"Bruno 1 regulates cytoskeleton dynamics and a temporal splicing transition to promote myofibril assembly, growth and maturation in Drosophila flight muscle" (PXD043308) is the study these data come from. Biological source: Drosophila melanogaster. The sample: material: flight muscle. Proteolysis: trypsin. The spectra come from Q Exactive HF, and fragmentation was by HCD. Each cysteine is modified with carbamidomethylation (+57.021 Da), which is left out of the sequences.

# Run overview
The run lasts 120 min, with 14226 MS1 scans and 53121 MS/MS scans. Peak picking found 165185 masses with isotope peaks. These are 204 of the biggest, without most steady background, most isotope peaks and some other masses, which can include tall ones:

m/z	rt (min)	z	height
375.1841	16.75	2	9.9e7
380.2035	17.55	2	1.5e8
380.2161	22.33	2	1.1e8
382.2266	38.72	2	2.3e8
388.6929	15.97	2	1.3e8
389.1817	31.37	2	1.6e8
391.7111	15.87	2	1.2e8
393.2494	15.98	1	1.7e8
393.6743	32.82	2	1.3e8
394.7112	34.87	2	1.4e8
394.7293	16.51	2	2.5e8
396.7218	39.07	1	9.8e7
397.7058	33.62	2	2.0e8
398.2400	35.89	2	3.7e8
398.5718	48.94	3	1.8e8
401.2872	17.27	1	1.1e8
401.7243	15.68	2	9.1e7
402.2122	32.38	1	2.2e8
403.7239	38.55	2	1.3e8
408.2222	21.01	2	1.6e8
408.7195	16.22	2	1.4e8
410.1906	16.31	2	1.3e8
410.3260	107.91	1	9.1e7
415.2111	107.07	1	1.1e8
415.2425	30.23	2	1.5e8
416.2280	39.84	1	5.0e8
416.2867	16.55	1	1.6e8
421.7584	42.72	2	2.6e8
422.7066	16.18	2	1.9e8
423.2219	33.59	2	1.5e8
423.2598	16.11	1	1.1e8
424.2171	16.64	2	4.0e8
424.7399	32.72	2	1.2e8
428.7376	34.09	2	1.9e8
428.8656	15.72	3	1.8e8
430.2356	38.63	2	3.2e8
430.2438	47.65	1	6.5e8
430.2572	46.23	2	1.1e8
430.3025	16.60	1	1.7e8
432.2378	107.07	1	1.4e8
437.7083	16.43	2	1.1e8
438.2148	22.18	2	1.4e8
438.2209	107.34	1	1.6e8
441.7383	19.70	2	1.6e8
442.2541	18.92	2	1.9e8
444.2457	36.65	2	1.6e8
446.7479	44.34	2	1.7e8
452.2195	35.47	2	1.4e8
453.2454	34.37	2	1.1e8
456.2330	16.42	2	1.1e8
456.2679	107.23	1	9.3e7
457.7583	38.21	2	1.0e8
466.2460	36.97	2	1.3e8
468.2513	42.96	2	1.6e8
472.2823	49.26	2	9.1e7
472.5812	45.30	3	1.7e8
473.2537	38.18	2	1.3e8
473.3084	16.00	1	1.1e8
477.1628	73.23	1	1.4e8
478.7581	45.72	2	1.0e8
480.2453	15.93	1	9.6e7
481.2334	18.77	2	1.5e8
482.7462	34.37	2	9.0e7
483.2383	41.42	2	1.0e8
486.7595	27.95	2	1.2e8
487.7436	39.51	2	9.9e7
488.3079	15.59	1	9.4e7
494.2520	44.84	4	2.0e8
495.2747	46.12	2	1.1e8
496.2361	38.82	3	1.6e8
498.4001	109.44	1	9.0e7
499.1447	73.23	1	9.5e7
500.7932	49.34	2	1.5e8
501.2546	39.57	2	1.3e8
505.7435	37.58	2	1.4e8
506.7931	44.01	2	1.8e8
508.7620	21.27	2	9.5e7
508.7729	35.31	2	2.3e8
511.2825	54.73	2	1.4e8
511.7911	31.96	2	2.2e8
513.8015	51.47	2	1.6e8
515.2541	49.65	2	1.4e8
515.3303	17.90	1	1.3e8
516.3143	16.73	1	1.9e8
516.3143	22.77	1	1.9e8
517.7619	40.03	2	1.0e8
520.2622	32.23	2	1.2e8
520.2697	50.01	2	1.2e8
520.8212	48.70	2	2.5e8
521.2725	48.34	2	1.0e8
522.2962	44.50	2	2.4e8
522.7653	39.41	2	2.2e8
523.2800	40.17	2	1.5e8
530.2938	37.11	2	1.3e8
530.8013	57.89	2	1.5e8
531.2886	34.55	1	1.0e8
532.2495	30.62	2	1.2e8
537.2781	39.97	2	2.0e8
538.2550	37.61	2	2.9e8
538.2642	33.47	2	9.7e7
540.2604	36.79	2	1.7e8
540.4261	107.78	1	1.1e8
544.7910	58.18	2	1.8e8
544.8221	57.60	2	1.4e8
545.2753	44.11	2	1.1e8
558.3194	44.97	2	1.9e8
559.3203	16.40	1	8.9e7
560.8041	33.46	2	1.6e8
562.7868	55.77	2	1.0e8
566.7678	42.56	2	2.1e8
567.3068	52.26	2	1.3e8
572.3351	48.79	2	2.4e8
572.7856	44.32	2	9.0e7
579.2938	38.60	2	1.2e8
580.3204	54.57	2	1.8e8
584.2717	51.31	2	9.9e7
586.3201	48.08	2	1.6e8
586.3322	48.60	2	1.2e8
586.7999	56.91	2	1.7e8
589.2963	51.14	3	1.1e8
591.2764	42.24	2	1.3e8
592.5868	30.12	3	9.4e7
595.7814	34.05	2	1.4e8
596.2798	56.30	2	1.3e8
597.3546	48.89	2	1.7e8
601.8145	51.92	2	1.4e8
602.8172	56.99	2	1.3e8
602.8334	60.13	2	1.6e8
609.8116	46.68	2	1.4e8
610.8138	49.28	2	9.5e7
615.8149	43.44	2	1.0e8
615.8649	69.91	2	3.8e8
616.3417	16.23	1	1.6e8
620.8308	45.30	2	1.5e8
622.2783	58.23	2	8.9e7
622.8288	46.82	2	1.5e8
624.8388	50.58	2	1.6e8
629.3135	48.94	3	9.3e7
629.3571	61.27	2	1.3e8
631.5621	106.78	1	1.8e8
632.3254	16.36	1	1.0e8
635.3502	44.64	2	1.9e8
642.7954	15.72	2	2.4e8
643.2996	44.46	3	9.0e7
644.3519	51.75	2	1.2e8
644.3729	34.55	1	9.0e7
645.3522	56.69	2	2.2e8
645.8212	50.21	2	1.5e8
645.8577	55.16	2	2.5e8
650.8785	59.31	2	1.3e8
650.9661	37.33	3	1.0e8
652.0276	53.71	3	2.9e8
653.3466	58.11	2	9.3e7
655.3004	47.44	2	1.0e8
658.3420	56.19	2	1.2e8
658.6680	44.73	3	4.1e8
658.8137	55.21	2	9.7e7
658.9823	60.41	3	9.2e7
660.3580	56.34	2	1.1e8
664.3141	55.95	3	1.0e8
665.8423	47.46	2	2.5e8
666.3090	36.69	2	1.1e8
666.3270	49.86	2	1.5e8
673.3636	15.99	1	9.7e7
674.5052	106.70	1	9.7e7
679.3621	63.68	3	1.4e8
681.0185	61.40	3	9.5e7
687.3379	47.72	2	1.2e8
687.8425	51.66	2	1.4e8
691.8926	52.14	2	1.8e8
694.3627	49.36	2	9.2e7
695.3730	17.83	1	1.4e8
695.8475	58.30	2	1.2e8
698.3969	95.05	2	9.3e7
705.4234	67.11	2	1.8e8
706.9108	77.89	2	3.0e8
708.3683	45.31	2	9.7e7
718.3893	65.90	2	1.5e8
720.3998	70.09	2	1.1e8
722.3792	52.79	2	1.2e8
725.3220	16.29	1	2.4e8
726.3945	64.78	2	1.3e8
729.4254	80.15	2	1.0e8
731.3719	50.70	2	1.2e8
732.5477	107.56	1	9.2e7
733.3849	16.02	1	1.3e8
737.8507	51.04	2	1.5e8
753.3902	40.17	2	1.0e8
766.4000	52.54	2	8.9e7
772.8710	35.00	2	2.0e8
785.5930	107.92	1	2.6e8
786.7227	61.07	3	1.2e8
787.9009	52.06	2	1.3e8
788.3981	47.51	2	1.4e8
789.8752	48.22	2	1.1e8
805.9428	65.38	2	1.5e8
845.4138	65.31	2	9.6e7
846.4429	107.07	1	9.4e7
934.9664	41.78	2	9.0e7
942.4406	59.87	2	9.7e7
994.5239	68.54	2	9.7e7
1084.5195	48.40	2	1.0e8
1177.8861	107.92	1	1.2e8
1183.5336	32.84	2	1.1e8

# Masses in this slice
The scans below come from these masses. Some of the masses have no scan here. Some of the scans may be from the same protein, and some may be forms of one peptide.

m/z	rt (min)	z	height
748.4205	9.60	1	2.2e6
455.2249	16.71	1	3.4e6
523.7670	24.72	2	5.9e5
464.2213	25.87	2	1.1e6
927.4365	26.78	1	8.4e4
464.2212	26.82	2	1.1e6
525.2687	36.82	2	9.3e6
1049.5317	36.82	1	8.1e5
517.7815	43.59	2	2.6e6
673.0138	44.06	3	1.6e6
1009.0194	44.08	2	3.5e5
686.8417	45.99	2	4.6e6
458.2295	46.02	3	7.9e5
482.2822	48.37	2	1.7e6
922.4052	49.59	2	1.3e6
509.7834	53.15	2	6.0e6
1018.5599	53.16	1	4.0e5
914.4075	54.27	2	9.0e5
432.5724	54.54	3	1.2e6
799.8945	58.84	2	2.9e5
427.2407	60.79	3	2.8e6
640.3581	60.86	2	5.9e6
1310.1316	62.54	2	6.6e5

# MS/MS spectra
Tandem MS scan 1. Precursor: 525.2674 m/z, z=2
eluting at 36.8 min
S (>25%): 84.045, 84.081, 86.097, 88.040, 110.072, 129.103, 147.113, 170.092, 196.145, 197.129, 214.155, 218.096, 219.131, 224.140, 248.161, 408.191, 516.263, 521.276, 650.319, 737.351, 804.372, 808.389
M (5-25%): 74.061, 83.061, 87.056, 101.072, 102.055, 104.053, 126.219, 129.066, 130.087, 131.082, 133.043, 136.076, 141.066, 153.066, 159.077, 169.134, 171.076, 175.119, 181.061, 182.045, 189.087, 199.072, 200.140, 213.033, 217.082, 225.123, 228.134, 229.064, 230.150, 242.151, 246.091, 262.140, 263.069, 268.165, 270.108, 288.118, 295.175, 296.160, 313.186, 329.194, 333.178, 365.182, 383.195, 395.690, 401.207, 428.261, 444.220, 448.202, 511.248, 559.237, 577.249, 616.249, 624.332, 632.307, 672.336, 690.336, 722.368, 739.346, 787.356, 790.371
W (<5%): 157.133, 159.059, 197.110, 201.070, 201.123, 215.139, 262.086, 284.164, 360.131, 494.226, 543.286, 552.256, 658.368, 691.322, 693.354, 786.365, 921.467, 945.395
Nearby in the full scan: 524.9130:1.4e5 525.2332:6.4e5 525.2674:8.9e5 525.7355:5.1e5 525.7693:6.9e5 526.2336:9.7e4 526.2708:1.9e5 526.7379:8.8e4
Match: QLASEICTK, probability 99%
From: Trehalose 6-phosphate phosphatase (Tpp, C9QPE7)
Matched peaks: 516.263 is p-H2O++, 808.389 is y7, 86.097 is imm(L/I), 737.351 is y6, 214.155 is a2, 521.276 is y4, 408.191 is y3, 147.113 is y1, 224.140 is b2-H2O, 129.103 is y1-H2O, 650.319 is y5, 248.161 is y2, 84.081 is imm(K-NH3), 84.045 is imm(E-H2O), 130.087 is y1-NH3, 199.072 is int(SE-H2O), 225.123 is b2-NH3, 511.248 is b5-H2O, 101.072 is a1, 141.066 is int(AS-H2O), 217.082 is int(SE), 102.055 is imm(E), 131.082 is int(AS-CO), 242.151 is b2, 159.077 is int(AS), 288.118 is int(ASE), 296.160 is b3-NH3, 133.043 is imm(C(cam)), 624.332 is b6-H2O, 270.108 is int(ASE-H2O), 189.087 is int(SE-CO), 230.150 is y2-H2O, 74.061 is imm(T), 295.175 is b3-H2O, 790.371 is y7-H2O, 383.195 is b4-NH3, 395.690 is y7-H2O++, 313.186 is b3, 632.307 is y5-H2O, 921.467 is y8, 262.086 is int(CT)
Probable co-eluting peptide: NMNLEDADK [z=2] - 246.091 is b2, 262.140 is y2, 333.178 is y3, 360.131 is b3, 448.202 is y4, 577.249 is y5, 690.336 is y6, 804.372 is y7

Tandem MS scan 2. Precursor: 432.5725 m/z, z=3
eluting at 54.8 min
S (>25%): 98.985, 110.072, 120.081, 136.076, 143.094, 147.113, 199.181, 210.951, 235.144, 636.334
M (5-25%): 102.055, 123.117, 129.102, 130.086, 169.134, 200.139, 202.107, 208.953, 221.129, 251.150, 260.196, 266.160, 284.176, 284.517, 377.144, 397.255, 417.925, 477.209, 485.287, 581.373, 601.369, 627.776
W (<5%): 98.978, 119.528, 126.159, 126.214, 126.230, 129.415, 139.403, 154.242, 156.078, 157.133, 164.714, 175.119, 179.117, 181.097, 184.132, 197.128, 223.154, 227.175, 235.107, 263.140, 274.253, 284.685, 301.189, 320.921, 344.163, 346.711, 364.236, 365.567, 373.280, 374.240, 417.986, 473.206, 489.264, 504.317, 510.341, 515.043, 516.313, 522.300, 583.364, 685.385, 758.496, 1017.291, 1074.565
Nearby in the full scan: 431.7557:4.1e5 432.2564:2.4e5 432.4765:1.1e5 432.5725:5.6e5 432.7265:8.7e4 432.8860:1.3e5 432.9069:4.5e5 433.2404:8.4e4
Match: M(ox)PVELEAILHK, probability 90%
From: Trehalose 6-phosphate phosphatase (Tpp, C9QPE7)
Matched peaks: 110.072 is imm(H), 147.113 is y1, 129.102 is y1-H2O, 130.086 is y1-NH3, 397.255 is y3, 102.055 is imm(E), 284.176 is y2, 266.160 is y2-H2O, 581.373 is y5, 473.206 is b4, 510.341 is y4, 181.097 is b2-CH4SO, 346.711 is y6-H2O++, 344.163 is b3

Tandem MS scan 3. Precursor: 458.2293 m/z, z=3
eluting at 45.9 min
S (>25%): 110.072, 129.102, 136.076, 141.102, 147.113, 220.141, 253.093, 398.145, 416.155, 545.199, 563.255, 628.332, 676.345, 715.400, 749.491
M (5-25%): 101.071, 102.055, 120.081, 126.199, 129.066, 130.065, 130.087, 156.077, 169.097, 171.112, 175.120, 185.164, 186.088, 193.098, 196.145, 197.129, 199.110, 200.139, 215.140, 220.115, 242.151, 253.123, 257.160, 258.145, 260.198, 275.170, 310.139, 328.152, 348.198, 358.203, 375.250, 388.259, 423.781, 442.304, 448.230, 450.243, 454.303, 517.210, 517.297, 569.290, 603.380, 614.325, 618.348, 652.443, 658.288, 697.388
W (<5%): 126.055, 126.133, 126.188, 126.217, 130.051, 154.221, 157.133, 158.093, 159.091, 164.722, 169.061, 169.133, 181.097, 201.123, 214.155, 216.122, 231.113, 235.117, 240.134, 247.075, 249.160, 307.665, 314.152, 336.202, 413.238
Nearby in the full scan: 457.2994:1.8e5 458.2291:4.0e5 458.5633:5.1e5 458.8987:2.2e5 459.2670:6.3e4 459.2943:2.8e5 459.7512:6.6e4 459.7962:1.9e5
Match: HDYELPTEIQK, probability 99%
From: Trehalose 6-phosphate phosphatase (Tpp, C9QPE7)
Matched peaks: 545.199 is b4, 110.072 is imm(H), 253.093 is b2, 129.102 is y1-H2O, 147.113 is y1, 715.400 is y6, 136.076 is imm(Y), 398.145 is b3-H2O, 416.155 is b3, 618.348 is y5, 130.087 is y1-NH3, 358.203 is y6++, 102.055 is imm(E), 658.288 is b5, 258.145 is y2-NH3, 697.388 is y6-H2O, 517.297 is y4, 242.151 is int(IQ), 328.152 is int(PTE), 171.112 is int(PT-CO), 388.259 is y3, 275.170 is y2, 101.071 is imm(Q), 310.139 is int(PTE-H2O), 257.160 is y2-H2O, 569.290 is int(PTEIQ), 199.110 is int(PT), 214.155 is int(IQ-CO), 181.097 is int(PT-H2O)

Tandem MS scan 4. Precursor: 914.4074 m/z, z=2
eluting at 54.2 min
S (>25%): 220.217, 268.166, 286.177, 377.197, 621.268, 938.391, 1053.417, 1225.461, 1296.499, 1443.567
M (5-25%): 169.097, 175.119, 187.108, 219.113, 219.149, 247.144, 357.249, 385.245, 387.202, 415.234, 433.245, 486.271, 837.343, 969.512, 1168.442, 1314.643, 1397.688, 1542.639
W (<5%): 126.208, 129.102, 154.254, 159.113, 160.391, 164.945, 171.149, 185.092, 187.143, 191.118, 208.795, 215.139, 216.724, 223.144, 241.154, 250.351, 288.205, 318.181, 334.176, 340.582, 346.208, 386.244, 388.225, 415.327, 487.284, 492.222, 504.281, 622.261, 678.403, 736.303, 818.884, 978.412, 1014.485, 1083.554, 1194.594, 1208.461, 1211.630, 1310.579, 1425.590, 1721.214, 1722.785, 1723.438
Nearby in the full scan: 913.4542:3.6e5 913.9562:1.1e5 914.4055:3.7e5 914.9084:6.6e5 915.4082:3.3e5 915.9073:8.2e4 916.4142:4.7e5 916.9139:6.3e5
Match: VSVVFAGDDTTDEDAMR, probability 99%
From: Trehalose 6-phosphate phosphatase (Tpp, C9QPE7)
Matched peaks: 268.166 is b3-H2O, 1443.567 is y13, 1225.461 is y11, 1296.499 is y12, 286.177 is b3, 938.391 is y8, 377.197 is y3, 1053.417 is y9, 621.268 is y5, 187.108 is b2, 175.119 is y1, 1168.442 is y10, 1542.639 is y14, 247.144 is int(VF), 837.343 is y7, 357.249 is a4, 219.149 is int(VF-CO), 385.245 is b4, 169.097 is b2-H2O, 433.245 is int(SVVF), 219.113 is int(FA), 492.222 is y4, 159.113 is a2, 318.181 is int(VFA), 191.118 is int(FA-CO)

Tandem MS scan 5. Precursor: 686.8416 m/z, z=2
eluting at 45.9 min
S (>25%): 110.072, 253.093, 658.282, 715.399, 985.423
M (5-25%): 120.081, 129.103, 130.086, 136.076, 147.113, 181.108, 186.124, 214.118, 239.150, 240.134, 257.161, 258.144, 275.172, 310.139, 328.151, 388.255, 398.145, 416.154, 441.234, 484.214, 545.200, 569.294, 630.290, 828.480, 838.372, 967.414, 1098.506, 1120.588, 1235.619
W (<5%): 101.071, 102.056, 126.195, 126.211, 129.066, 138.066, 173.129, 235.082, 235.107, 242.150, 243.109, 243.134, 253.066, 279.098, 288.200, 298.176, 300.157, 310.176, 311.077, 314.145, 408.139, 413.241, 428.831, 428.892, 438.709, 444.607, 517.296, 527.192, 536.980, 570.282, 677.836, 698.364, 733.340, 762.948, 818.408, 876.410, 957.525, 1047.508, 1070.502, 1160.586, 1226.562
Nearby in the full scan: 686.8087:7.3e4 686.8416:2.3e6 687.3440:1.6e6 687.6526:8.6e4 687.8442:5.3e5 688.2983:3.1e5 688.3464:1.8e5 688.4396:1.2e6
The same neutral mass as scan 3, in a different charge state and at about the same time. Recurring here: scan 3's b3, b4, b5, y1, y2, y3, y4 and y6.
Match: HDYELPTEIQK, probability 99%
From: Trehalose 6-phosphate phosphatase (Tpp, C9QPE7)
Matched peaks: 110.072 is imm(H), 253.093 is b2, 658.282 is b5, 715.399 is y6, 985.423 is b8, 258.144 is y2-NH3, 1120.588 is y9, 545.200 is b4, 129.103 is y1-H2O, 398.145 is b3-H2O, 257.161 is y2-H2O, 1235.619 is y10, 147.113 is y1, 275.172 is y2, 328.151 is int(PTE), 828.480 is y7, 130.086 is y1-NH3, 388.255 is y3, 1098.506 is b9, 630.290 is a5, 416.154 is b3, 569.294 is int(PTEIQ), 310.139 is int(PTE-H2O), 441.234 is int(ELPT), 136.076 is imm(Y), 838.372 is b7-H2O, 967.414 is b8-H2O, 484.214 is b8-H2O++, 242.150 is int(IQ), 235.082 is b2-H2O, 408.139 is int(DYE), 101.071 is imm(Q), 517.296 is y4, 698.364 is y6-NH3, 957.525 is y8, 243.134 is int(EL), 102.056 is imm(E), 279.098 is int(DY), 677.836 is p-H2O++, 1226.562 is b10, 527.192 is b4-H2O

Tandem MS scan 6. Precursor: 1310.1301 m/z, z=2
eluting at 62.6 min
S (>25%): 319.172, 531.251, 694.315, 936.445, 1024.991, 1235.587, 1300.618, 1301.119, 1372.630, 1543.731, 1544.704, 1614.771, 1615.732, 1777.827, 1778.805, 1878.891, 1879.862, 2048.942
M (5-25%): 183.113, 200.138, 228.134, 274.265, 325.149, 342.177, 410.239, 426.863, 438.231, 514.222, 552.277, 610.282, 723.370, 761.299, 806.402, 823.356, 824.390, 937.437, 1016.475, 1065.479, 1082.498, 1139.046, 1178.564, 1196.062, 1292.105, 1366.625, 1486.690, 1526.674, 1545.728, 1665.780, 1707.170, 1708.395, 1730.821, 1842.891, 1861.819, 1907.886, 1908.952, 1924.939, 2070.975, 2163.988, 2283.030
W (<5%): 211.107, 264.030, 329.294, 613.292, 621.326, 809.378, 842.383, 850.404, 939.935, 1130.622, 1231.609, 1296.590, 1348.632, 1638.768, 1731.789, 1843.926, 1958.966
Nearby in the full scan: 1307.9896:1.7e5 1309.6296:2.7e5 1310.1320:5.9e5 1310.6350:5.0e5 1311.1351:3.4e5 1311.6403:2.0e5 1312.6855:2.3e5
Match: QVNIDGITYAGNHGLEIEYPDGSR via the M+1 peak, probability 99%
From: Trehalose 6-phosphate phosphatase (Tpp, C9QPE7)
Matched peaks: 319.172 is y3, 1301.119 is p-NH3++, 531.251 is y5, 694.315 is y6, 1235.587 is y11, 1024.991 is y19++, 1777.827 is y16, 936.445 is y8, 1300.618 is p-H2O++, 823.356 is y7, 1065.479 is y9, 552.277 is b5-H2O, 325.149 is b3-NH3, 228.134 is b2, 342.177 is b3, 438.231 is b4-NH3, 2163.988 is y20, 610.282 is b6-NH3, 200.138 is a2, 1178.564 is y10, 1196.062 is y22++, 1486.690 is y13, 1366.625 is b13-NH3, 723.370 is b7-NH3, 1924.939 is b18, 1526.674 is y14-NH3, 1139.046 is y21++, 1665.780 is b16-NH3, 1082.498 is y20++, 1016.475 is y19-NH3++, 2070.975 is b19-NH3, 2283.030 is b21-NH3, 1861.819 is y17-NH3, 514.222 is y5-NH3, 939.935 is y17++, 211.107 is b2-NH3

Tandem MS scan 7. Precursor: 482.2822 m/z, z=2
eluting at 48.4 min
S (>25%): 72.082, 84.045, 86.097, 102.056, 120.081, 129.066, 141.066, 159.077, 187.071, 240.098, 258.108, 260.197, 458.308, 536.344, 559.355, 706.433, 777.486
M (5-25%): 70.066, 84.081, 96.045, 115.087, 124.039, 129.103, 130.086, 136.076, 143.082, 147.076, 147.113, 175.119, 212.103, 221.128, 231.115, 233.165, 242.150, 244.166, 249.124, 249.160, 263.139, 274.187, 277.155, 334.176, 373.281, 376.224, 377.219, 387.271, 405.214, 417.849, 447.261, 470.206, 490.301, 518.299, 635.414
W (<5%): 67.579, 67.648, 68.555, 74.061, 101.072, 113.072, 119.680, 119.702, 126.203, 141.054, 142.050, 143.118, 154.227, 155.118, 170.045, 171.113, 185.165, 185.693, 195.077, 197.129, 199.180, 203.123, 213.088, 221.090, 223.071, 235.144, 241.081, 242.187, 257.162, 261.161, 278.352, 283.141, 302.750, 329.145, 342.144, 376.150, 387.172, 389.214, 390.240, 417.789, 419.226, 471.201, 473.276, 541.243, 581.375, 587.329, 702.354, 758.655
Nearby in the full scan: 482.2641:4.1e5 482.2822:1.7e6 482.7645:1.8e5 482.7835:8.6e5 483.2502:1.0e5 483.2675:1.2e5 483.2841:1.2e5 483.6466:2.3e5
Match: GEAAVYILK, probability 90%
From: Trehalose 6-phosphate phosphatase (Tpp, C9QPE7)
Matched peaks: 159.077 is a2, 187.071 is b2, 86.097 is imm(L/I), 258.108 is b3, 777.486 is y7, 102.056 is imm(E), 536.344 is y4, 260.197 is y2, 84.045 is imm(E-H2O), 72.082 is imm(V), 240.098 is b3-H2O, 147.113 is y1, 405.214 is int(AAVY), 373.281 is y3, 635.414 is y5, 129.103 is y1-H2O, 136.076 is imm(Y), 242.150 is int(AAV), 334.176 is int(AVY), 447.261 is int(AVYI), 263.139 is int(VY), 115.087 is int(AA-CO), 130.086 is y1-NH3, 376.224 is int(VYI), 277.155 is int(YI), 84.081 is imm(K-NH3), 249.160 is int(YI-CO), 143.082 is int(AA), 143.118 is int(AV-CO), 473.276 is p-H2O++, 235.144 is int(VY-CO), 329.145 is b4, 242.187 is y2-H2O, 390.240 is int(YIL), 171.113 is int(AV)

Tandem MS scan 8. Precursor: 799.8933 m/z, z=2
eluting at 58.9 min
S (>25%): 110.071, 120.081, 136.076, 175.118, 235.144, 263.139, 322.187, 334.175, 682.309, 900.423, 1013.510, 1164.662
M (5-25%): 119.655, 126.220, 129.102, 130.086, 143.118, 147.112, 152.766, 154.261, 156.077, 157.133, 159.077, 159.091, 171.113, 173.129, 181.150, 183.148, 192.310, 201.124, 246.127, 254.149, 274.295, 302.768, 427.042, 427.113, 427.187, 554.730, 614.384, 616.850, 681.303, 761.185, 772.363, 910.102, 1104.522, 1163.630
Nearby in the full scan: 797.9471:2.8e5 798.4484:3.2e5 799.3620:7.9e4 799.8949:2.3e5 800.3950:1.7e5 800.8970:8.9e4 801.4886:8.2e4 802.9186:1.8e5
Match: ISADAQIQTYADFR, probability 90%
From: Trehalose 6-phosphate phosphatase (Tpp, C9QPE7)
Matched peaks: 136.076 is imm(Y), 322.187 is y2, 900.423 is y7, 1013.510 is y8, 120.081 is imm(F), 175.118 is y1, 201.124 is b2, 772.363 is y6, 173.129 is a2, 254.149 is b3-H2O

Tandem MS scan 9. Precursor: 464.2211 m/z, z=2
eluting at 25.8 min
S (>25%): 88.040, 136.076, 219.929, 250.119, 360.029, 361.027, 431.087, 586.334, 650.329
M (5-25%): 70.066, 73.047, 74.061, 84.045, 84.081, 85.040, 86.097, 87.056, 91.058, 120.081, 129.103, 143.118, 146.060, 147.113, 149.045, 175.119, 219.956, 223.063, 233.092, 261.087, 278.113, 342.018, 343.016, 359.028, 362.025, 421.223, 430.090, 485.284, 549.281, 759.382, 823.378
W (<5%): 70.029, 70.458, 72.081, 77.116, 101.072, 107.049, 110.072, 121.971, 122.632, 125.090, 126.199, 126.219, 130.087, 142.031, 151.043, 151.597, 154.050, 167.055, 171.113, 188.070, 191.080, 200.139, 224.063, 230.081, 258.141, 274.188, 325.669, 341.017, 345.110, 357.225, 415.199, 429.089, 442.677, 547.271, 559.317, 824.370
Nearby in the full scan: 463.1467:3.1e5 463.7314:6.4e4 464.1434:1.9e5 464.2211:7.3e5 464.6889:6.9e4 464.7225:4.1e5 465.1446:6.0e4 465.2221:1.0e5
Match: NYTQM(ox)VR, probability 99%
From: Trehalose 6-phosphate phosphatase (Tpp, C9QPE7)
Matched peaks: 250.119 is a2, 136.076 is imm(Y), 586.334 is y5-CH4SO, 650.329 is y5, 549.281 is y4, 485.284 is y4-CH4SO, 175.119 is y1, 87.056 is a1, 74.061 is imm(T), 421.223 is y3, 278.113 is b2, 261.087 is b2-NH3, 84.045 is imm(Q-NH3), 274.188 is y2, 72.081 is imm(V), 357.225 is y3-CH4SO, 101.072 is imm(Q), 325.669 is y5++

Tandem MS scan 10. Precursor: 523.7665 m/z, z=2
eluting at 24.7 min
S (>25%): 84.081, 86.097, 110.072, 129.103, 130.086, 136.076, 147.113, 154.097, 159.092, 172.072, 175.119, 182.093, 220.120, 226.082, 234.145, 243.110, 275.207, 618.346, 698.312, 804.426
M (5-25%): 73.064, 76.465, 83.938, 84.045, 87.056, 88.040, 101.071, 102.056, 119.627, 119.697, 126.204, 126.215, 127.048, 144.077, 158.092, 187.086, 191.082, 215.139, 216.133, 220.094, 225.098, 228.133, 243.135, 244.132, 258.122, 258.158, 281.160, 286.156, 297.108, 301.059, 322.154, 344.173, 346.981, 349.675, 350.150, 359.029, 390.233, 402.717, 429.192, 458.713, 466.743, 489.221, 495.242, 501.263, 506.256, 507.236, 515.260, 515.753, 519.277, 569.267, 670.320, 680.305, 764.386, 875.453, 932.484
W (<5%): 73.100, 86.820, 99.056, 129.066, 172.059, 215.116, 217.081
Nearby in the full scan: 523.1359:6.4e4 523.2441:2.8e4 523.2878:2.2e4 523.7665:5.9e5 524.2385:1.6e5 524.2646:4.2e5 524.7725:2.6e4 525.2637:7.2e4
Match: NGAWVEDKK, probability 99%
From: Trehalose 6-phosphate phosphatase (Tpp, C9QPE7)
Matched peaks: 129.103 is y1-H2O, 172.072 is b2, 243.110 is b3, 84.081 is imm(K-NH3), 804.426 is y6, 159.092 is imm(W), 147.113 is y1, 275.207 is y2, 618.346 is y5, 130.086 is y1-NH3, 226.082 is b3-NH3, 144.077 is a2, 519.277 is y4, 87.056 is a1, 88.040 is imm(D), 390.233 is y3, 102.056 is imm(E), 466.743 is y8++, 501.263 is y4-H2O, 515.260 is p-NH3++, 429.192 is b4, 84.045 is imm(E-H2O), 932.484 is y8, 875.453 is y7, 225.098 is b3-H2O, 402.717 is y6++, 215.116 is a3

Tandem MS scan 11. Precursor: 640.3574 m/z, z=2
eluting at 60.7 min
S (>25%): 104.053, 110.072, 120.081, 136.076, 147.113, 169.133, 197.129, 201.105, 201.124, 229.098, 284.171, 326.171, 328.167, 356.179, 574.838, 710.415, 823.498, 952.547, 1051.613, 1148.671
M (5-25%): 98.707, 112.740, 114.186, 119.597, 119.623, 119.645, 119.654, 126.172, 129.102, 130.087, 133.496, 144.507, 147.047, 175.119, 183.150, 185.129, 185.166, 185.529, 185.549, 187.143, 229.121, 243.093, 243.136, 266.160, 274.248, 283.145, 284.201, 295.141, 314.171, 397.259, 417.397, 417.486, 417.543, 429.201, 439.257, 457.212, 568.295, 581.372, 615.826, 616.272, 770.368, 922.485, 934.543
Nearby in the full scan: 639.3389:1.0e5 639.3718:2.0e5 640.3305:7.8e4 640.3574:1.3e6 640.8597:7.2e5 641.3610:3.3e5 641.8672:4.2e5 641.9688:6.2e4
Against scan 2, this peptide measures about 16.00 Da lighter. Recurring here: that scan's y1, y2, y3 and y5. Moved by the same mass: that scan's b3 to 328.167, b4 to 457.212.
Match: MPVELEAILHK, probability 99%
From: Trehalose 6-phosphate phosphatase (Tpp, C9QPE7)
Matched peaks: 952.547 is y8, 169.133 is int(PV-CO), 110.072 is imm(H), 104.053 is imm(M), 823.498 is y7, 328.167 is b3, 574.838 is y10++, 1051.613 is y9, 197.129 is int(PV), 326.171 is int(PVE), 284.171 is y2, 201.105 is a2, 710.415 is y6, 1148.671 is y10, 147.113 is y1, 229.098 is b2, 185.129 is int(AI), 397.259 is y3, 266.160 is y2-H2O, 439.257 is int(PVEL), 129.102 is y1-H2O, 457.212 is b4, 581.372 is y5, 314.171 is int(LEA), 568.295 is int(PVELE), 243.136 is int(EL), 770.368 is b7, 934.543 is y8-H2O, 130.087 is y1-NH3

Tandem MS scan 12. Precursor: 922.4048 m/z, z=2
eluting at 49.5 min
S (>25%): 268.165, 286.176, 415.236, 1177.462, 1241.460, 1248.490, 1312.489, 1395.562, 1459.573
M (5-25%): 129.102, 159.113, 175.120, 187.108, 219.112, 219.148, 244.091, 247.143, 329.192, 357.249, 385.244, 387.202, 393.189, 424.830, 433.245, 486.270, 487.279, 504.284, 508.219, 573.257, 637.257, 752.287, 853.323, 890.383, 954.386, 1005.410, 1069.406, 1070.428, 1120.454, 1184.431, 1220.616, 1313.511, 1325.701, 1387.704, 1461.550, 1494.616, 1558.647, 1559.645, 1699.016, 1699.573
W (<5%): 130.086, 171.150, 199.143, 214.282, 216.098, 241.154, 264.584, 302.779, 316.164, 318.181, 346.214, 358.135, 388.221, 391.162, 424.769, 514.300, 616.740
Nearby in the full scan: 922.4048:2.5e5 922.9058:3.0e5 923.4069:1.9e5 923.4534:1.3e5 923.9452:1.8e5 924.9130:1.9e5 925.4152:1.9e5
Against scan 4, this peptide measures about 15.99 Da heavier. Shared peaks include that scan's b2, b3, b4 and y1. Shifted by that mass: that scan's y3 to 393.189, y4 to 508.219, y5 to 637.257, y7 to 853.323, y8 to 954.386.
Match: VSVVFAGDDTTDEDAM(ox)R, probability 99%
From: Trehalose 6-phosphate phosphatase (Tpp, C9QPE7)
Matched peaks: 268.165 is b3-H2O, 1177.462 is y11-CH4SO, 1241.460 is y11, 1395.562 is y13-CH4SO, 1312.489 is y12, 1459.573 is y13, 1248.490 is y12-CH4SO, 286.176 is b3, 247.143 is int(VF), 393.189 is y3, 1069.406 is y9, 357.249 is a4, 637.257 is y5, 244.091 is int(AGD), 219.148 is int(VF-CO), 187.108 is b2, 954.386 is y8, 175.120 is y1, 853.323 is y7, 1005.410 is y9-CH4SO, 329.192 is y3-CH4SO, 433.245 is int(SVVF), 385.244 is b4, 890.383 is y8-CH4SO, 752.287 is y6, 219.112 is int(FA), 159.113 is a2, 508.219 is y4, 1559.645 is y14 isotope, 1184.431 is y10, 1558.647 is y14, 318.181 is int(VFA), 199.143 is int(VV), 514.300 is b5-H2O, 346.214 is int(VVF), 391.162 is int(FAGD), 171.150 is int(VV-CO)

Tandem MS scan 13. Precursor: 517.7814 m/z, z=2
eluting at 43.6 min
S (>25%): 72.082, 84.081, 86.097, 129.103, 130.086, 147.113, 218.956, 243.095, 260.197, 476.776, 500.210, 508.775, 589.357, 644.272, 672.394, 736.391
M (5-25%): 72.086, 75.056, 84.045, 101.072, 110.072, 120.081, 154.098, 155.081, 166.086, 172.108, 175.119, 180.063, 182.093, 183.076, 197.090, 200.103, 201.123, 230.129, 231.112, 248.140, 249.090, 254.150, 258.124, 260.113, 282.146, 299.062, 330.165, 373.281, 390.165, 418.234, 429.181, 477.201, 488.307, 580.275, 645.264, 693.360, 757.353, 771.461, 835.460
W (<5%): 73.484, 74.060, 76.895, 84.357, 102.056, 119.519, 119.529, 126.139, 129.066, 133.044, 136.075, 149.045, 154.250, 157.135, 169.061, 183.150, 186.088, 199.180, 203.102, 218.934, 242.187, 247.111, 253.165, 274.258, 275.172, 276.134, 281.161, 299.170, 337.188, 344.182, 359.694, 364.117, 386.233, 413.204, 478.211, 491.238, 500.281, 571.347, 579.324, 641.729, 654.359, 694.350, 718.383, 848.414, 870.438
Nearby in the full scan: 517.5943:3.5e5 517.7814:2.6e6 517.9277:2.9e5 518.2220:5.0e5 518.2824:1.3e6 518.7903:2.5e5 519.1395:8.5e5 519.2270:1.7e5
Match: QAVM(ox)TDLLK, probability 99%
From: Trehalose 6-phosphate phosphatase (Tpp, C9QPE7)
Matched peaks: 72.082 is imm(V), 147.113 is y1, 86.097 is imm(L/I), 130.086 is y1-NH3, 129.103 is y1-H2O, 736.391 is y6, 508.775 is p-H2O++, 589.357 is y5, 84.081 is imm(K-NH3), 260.197 is y2, 672.394 is y6-CH4SO, 644.272 is b6-H2O, 757.353 is b7-H2O, 84.045 is imm(Q-NH3), 182.093 is b2-H2O, 282.146 is b3-NH3, 172.108 is a2, 373.281 is y3, 771.461 is y7-CH4SO, 488.307 is y4, 101.072 is a1, 200.103 is b2, 429.181 is b4-NH3, 835.460 is y7, 330.165 is int(TDL), 418.234 is y7++, 477.201 is int(M(ox)TDL), 249.090 is int(M(ox)T), 183.076 is b2-NH3, 364.117 is int(M(ox)TD), 281.161 is b3-H2O, 247.111 is int(VM(ox)), 386.233 is y7-CH4SO++, 571.347 is y5-H2O, 870.438 is b8-H2O, 74.060 is imm(T), 718.383 is y6-H2O, 299.170 is b3, 242.187 is y2-H2O, 359.694 is y6-H2O++

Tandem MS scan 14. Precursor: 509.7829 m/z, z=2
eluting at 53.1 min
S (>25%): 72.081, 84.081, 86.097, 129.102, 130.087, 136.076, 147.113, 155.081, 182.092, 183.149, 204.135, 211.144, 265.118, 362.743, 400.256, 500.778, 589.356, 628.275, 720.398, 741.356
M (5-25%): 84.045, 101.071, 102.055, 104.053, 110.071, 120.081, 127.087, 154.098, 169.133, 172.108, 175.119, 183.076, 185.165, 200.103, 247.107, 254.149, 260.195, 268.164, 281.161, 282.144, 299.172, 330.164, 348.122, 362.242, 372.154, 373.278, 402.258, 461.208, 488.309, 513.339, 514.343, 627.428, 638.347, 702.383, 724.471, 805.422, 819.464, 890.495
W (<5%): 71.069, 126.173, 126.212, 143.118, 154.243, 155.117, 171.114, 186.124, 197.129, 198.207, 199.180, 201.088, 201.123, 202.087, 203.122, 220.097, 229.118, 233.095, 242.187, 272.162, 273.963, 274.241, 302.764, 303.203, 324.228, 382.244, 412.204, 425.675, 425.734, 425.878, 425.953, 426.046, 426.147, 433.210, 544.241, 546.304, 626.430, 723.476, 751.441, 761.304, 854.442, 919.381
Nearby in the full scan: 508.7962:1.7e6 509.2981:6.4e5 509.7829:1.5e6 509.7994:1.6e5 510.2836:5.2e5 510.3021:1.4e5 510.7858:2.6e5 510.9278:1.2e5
Compared with scan 13, the neutral mass is about 16.00 Da lighter. Recurring here: scan 13's b2, b3, y1, y2, y3, y4 and y5. Shifted by that mass: that scan's y6 to 720.398, y7 to 819.464.
Match: QAVMTDLLK, probability 99%
From: Trehalose 6-phosphate phosphatase (Tpp, C9QPE7)
Matched peaks: 86.097 is imm(L/I), 72.081 is imm(V), 147.113 is y1, 589.356 is y5, 720.398 is y6, 628.275 is b6-H2O, 129.102 is y1-H2O, 500.778 is p-H2O++, 182.092 is b2-H2O, 130.087 is y1-NH3, 741.356 is b7-H2O, 84.081 is imm(K-NH3), 84.045 is imm(Q-NH3), 330.164 is int(TDL), 104.053 is imm(M), 819.464 is y7, 373.278 is y3, 260.195 is y2, 172.108 is a2, 282.144 is b3-NH3, 461.208 is int(MTDL), 101.071 is a1, 200.103 is b2, 348.122 is int(MTD), 488.309 is y4, 183.076 is b2-NH3, 281.161 is b3-H2O, 299.172 is b3, 702.383 is y6-H2O, 890.495 is y8, 201.123 is int(DL-CO), 143.118 is int(AV-CO), 233.095 is int(MT), 854.442 is b8-H2O, 242.187 is y2-H2O, 229.118 is int(DL), 171.114 is int(AV), 412.204 is b4-H2O
Probable co-eluting peptide: EYPLIPVGK [z=2] - 204.135 is y2, 303.203 is y3, 400.256 is y4, 513.339 is y5, 723.476 is y7

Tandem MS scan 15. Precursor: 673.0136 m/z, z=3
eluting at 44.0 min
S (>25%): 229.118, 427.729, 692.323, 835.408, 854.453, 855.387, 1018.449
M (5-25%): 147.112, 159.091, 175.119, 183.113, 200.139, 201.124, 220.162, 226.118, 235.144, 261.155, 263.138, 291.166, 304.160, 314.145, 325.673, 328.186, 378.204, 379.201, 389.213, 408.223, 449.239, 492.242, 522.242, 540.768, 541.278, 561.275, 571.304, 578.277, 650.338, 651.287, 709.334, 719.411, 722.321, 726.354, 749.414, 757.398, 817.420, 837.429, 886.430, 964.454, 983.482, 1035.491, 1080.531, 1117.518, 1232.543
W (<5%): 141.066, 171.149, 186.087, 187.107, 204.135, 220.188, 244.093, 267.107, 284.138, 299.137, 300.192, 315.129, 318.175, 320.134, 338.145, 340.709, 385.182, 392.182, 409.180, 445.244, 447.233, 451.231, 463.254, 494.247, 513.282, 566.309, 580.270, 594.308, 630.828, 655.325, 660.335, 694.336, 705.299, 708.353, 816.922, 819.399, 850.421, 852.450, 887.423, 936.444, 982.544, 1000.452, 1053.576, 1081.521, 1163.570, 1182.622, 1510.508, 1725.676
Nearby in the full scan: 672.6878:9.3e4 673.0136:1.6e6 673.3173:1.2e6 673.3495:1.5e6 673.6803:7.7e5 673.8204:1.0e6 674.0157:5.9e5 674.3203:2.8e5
Match: ANQAHEAIEAKPPVNWNK, probability 99%
From: Trehalose 6-phosphate phosphatase (Tpp, C9QPE7)
Matched peaks: 854.453 is y7, 1018.449 is b10-NH3, 427.729 is y7++, 835.408 is b8, 964.454 is b9, 757.398 is y6, 722.321 is b7, 651.287 is b6, 1035.491 is b10, 837.429 is y7-NH3, 200.139 is int(AK), 522.242 is b5, 147.112 is y1, 314.145 is b3, 561.275 is y4, 379.201 is y6++, 408.223 is int(PPVN), 261.155 is y2, 159.091 is imm(W), 1182.622 is y10, 186.087 is b2, 1163.570 is b11, 816.922 is y14++, 705.299 is b7-NH3, 982.544 is y8, 660.335 is y5, 267.107 is int(HE), 1053.576 is y9, 409.180 is int(AHEA), 852.450 is y15++, 447.233 is y3, 494.247 is a5, 338.145 is int(AHE), 630.828 is b12++, 451.231 is int(HEAI), 320.134 is int(AHE-H2O), 385.182 is b4

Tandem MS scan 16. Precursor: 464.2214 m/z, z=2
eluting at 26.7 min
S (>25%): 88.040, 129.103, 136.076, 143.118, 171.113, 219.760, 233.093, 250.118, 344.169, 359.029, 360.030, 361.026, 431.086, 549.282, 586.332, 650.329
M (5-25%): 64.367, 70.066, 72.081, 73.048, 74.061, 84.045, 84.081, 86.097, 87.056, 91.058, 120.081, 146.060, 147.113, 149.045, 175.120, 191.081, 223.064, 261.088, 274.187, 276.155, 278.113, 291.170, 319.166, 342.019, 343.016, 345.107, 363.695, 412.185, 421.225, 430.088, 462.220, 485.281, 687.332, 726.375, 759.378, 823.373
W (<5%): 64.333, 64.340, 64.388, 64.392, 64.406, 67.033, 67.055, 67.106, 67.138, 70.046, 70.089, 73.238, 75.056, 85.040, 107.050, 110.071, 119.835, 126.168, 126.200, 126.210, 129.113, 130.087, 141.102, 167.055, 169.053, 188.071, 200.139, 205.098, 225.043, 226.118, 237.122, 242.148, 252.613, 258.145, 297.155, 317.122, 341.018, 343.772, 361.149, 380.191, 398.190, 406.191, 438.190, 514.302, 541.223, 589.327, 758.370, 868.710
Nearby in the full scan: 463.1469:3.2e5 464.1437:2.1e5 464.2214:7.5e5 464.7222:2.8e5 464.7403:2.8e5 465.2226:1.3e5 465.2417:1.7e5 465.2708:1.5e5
Same precursor as scan 9. Recurring here: that scan's b2, y1, y2, y3, y4 and y5.
Match: NYTQM(ox)VR, probability 99%
From: Trehalose 6-phosphate phosphatase (Tpp, C9QPE7)
Matched peaks: 250.118 is a2, 136.076 is imm(Y), 586.332 is y5-CH4SO, 650.329 is y5, 549.282 is y4, 485.281 is y4-CH4SO, 175.120 is y1, 278.113 is b2, 87.056 is a1, 421.225 is y3, 261.088 is b2-NH3, 274.187 is y2, 84.045 is imm(Q-NH3), 72.081 is imm(V), 74.061 is imm(T), 129.113 is imm(R), 398.190 is y6-H2O++, 361.149 is b3-H2O
Probable co-eluting peptide: GIAPQADEK [z=2] - 147.113 is y1, 171.113 is b2, 242.148 is b3, 276.155 is y2, 462.220 is y4, 687.332 is y6, 758.370 is y7

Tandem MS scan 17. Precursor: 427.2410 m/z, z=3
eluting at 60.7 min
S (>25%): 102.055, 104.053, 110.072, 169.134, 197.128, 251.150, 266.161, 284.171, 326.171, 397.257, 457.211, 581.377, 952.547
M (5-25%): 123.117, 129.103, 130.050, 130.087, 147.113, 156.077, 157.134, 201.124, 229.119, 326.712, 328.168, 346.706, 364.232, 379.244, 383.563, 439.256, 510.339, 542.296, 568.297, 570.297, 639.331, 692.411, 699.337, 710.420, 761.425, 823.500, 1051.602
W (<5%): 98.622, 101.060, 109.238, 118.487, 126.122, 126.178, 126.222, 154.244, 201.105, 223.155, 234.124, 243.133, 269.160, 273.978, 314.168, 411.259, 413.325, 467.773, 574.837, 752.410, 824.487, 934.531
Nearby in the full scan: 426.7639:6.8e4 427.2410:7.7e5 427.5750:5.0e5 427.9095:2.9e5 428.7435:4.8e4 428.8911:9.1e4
The same neutral mass as scan 11, in a different charge state and at about the same time. The peaks in common include scan 11's y1, y2, y3, y5, y6, y7, y8 and y10++.
Match: MPVELEAILHK, probability 99%
From: Trehalose 6-phosphate phosphatase (Tpp, C9QPE7)
Matched peaks: 169.134 is int(PV-CO), 104.053 is imm(M), 284.171 is y2, 326.171 is int(PVE), 110.072 is imm(H), 397.257 is y3, 197.128 is int(PV), 251.150 is int(LH), 102.055 is imm(E), 266.161 is y2-H2O, 457.211 is b4, 581.377 is y5, 952.547 is y8, 639.331 is int(PVELEA), 439.256 is int(PVEL), 823.500 is y7, 510.339 is y4, 201.124 is int(VE-CO), 570.297 is b5, 710.420 is y6, 229.119 is int(VE), 147.113 is y1, 692.411 is y6-H2O, 130.087 is y1-NH3, 568.297 is int(PVELE), 328.168 is b3, 129.103 is y1-H2O, 699.337 is b6, 379.244 is y3-H2O, 346.706 is y6-H2O++, 383.563 is y10+++, 364.232 is int(ILH), 574.837 is y10++, 201.105 is a2, 223.155 is int(LH-CO), 934.531 is y8-H2O, 314.168 is int(LEA), 243.133 is int(EL), 467.773 is y8-H2O++

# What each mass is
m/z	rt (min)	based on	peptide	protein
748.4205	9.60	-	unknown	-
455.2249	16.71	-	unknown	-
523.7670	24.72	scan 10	NGAWVEDKK	Tpp
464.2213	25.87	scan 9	NYTQM(ox)VR	Tpp
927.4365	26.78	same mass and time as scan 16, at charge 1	NYTQM(ox)VR	Tpp
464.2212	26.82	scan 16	NYTQM(ox)VR	Tpp
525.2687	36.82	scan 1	QLASEICTK	Tpp
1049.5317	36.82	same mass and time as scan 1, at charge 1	QLASEICTK	Tpp
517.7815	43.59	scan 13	QAVM(ox)TDLLK	Tpp
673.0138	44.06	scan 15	ANQAHEAIEAKPPVNWNK	Tpp
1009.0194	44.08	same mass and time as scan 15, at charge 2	ANQAHEAIEAKPPVNWNK	Tpp
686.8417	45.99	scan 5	HDYELPTEIQK	Tpp
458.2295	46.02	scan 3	HDYELPTEIQK	Tpp
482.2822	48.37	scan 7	GEAAVYILK	Tpp
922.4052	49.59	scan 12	VSVVFAGDDTTDEDAM(ox)R	Tpp
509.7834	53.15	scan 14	QAVMTDLLK	Tpp
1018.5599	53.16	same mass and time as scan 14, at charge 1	QAVMTDLLK	Tpp
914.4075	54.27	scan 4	VSVVFAGDDTTDEDAMR	Tpp
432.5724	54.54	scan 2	M(ox)PVELEAILHK	Tpp
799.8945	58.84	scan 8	ISADAQIQTYADFR	Tpp
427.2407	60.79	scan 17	MPVELEAILHK	Tpp
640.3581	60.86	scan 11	MPVELEAILHK	Tpp
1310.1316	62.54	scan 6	QVNIDGITYAGNHGLEIEYPDGSR via the M+1 peak	Tpp

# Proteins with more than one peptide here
- Scans 1, 2, 3, 4, 5, 6, 7, 8, 9, 10, 11, 12, 13, 14, 15, 16 and 17: 11 peptides of Trehalose 6-phosphate phosphatase (Tpp, C9QPE7). These scans cover residues 75-85, 108-149, 158-166, 186-194, 199-225, 236-252, 263-276 and 280-288 of its 296 residues.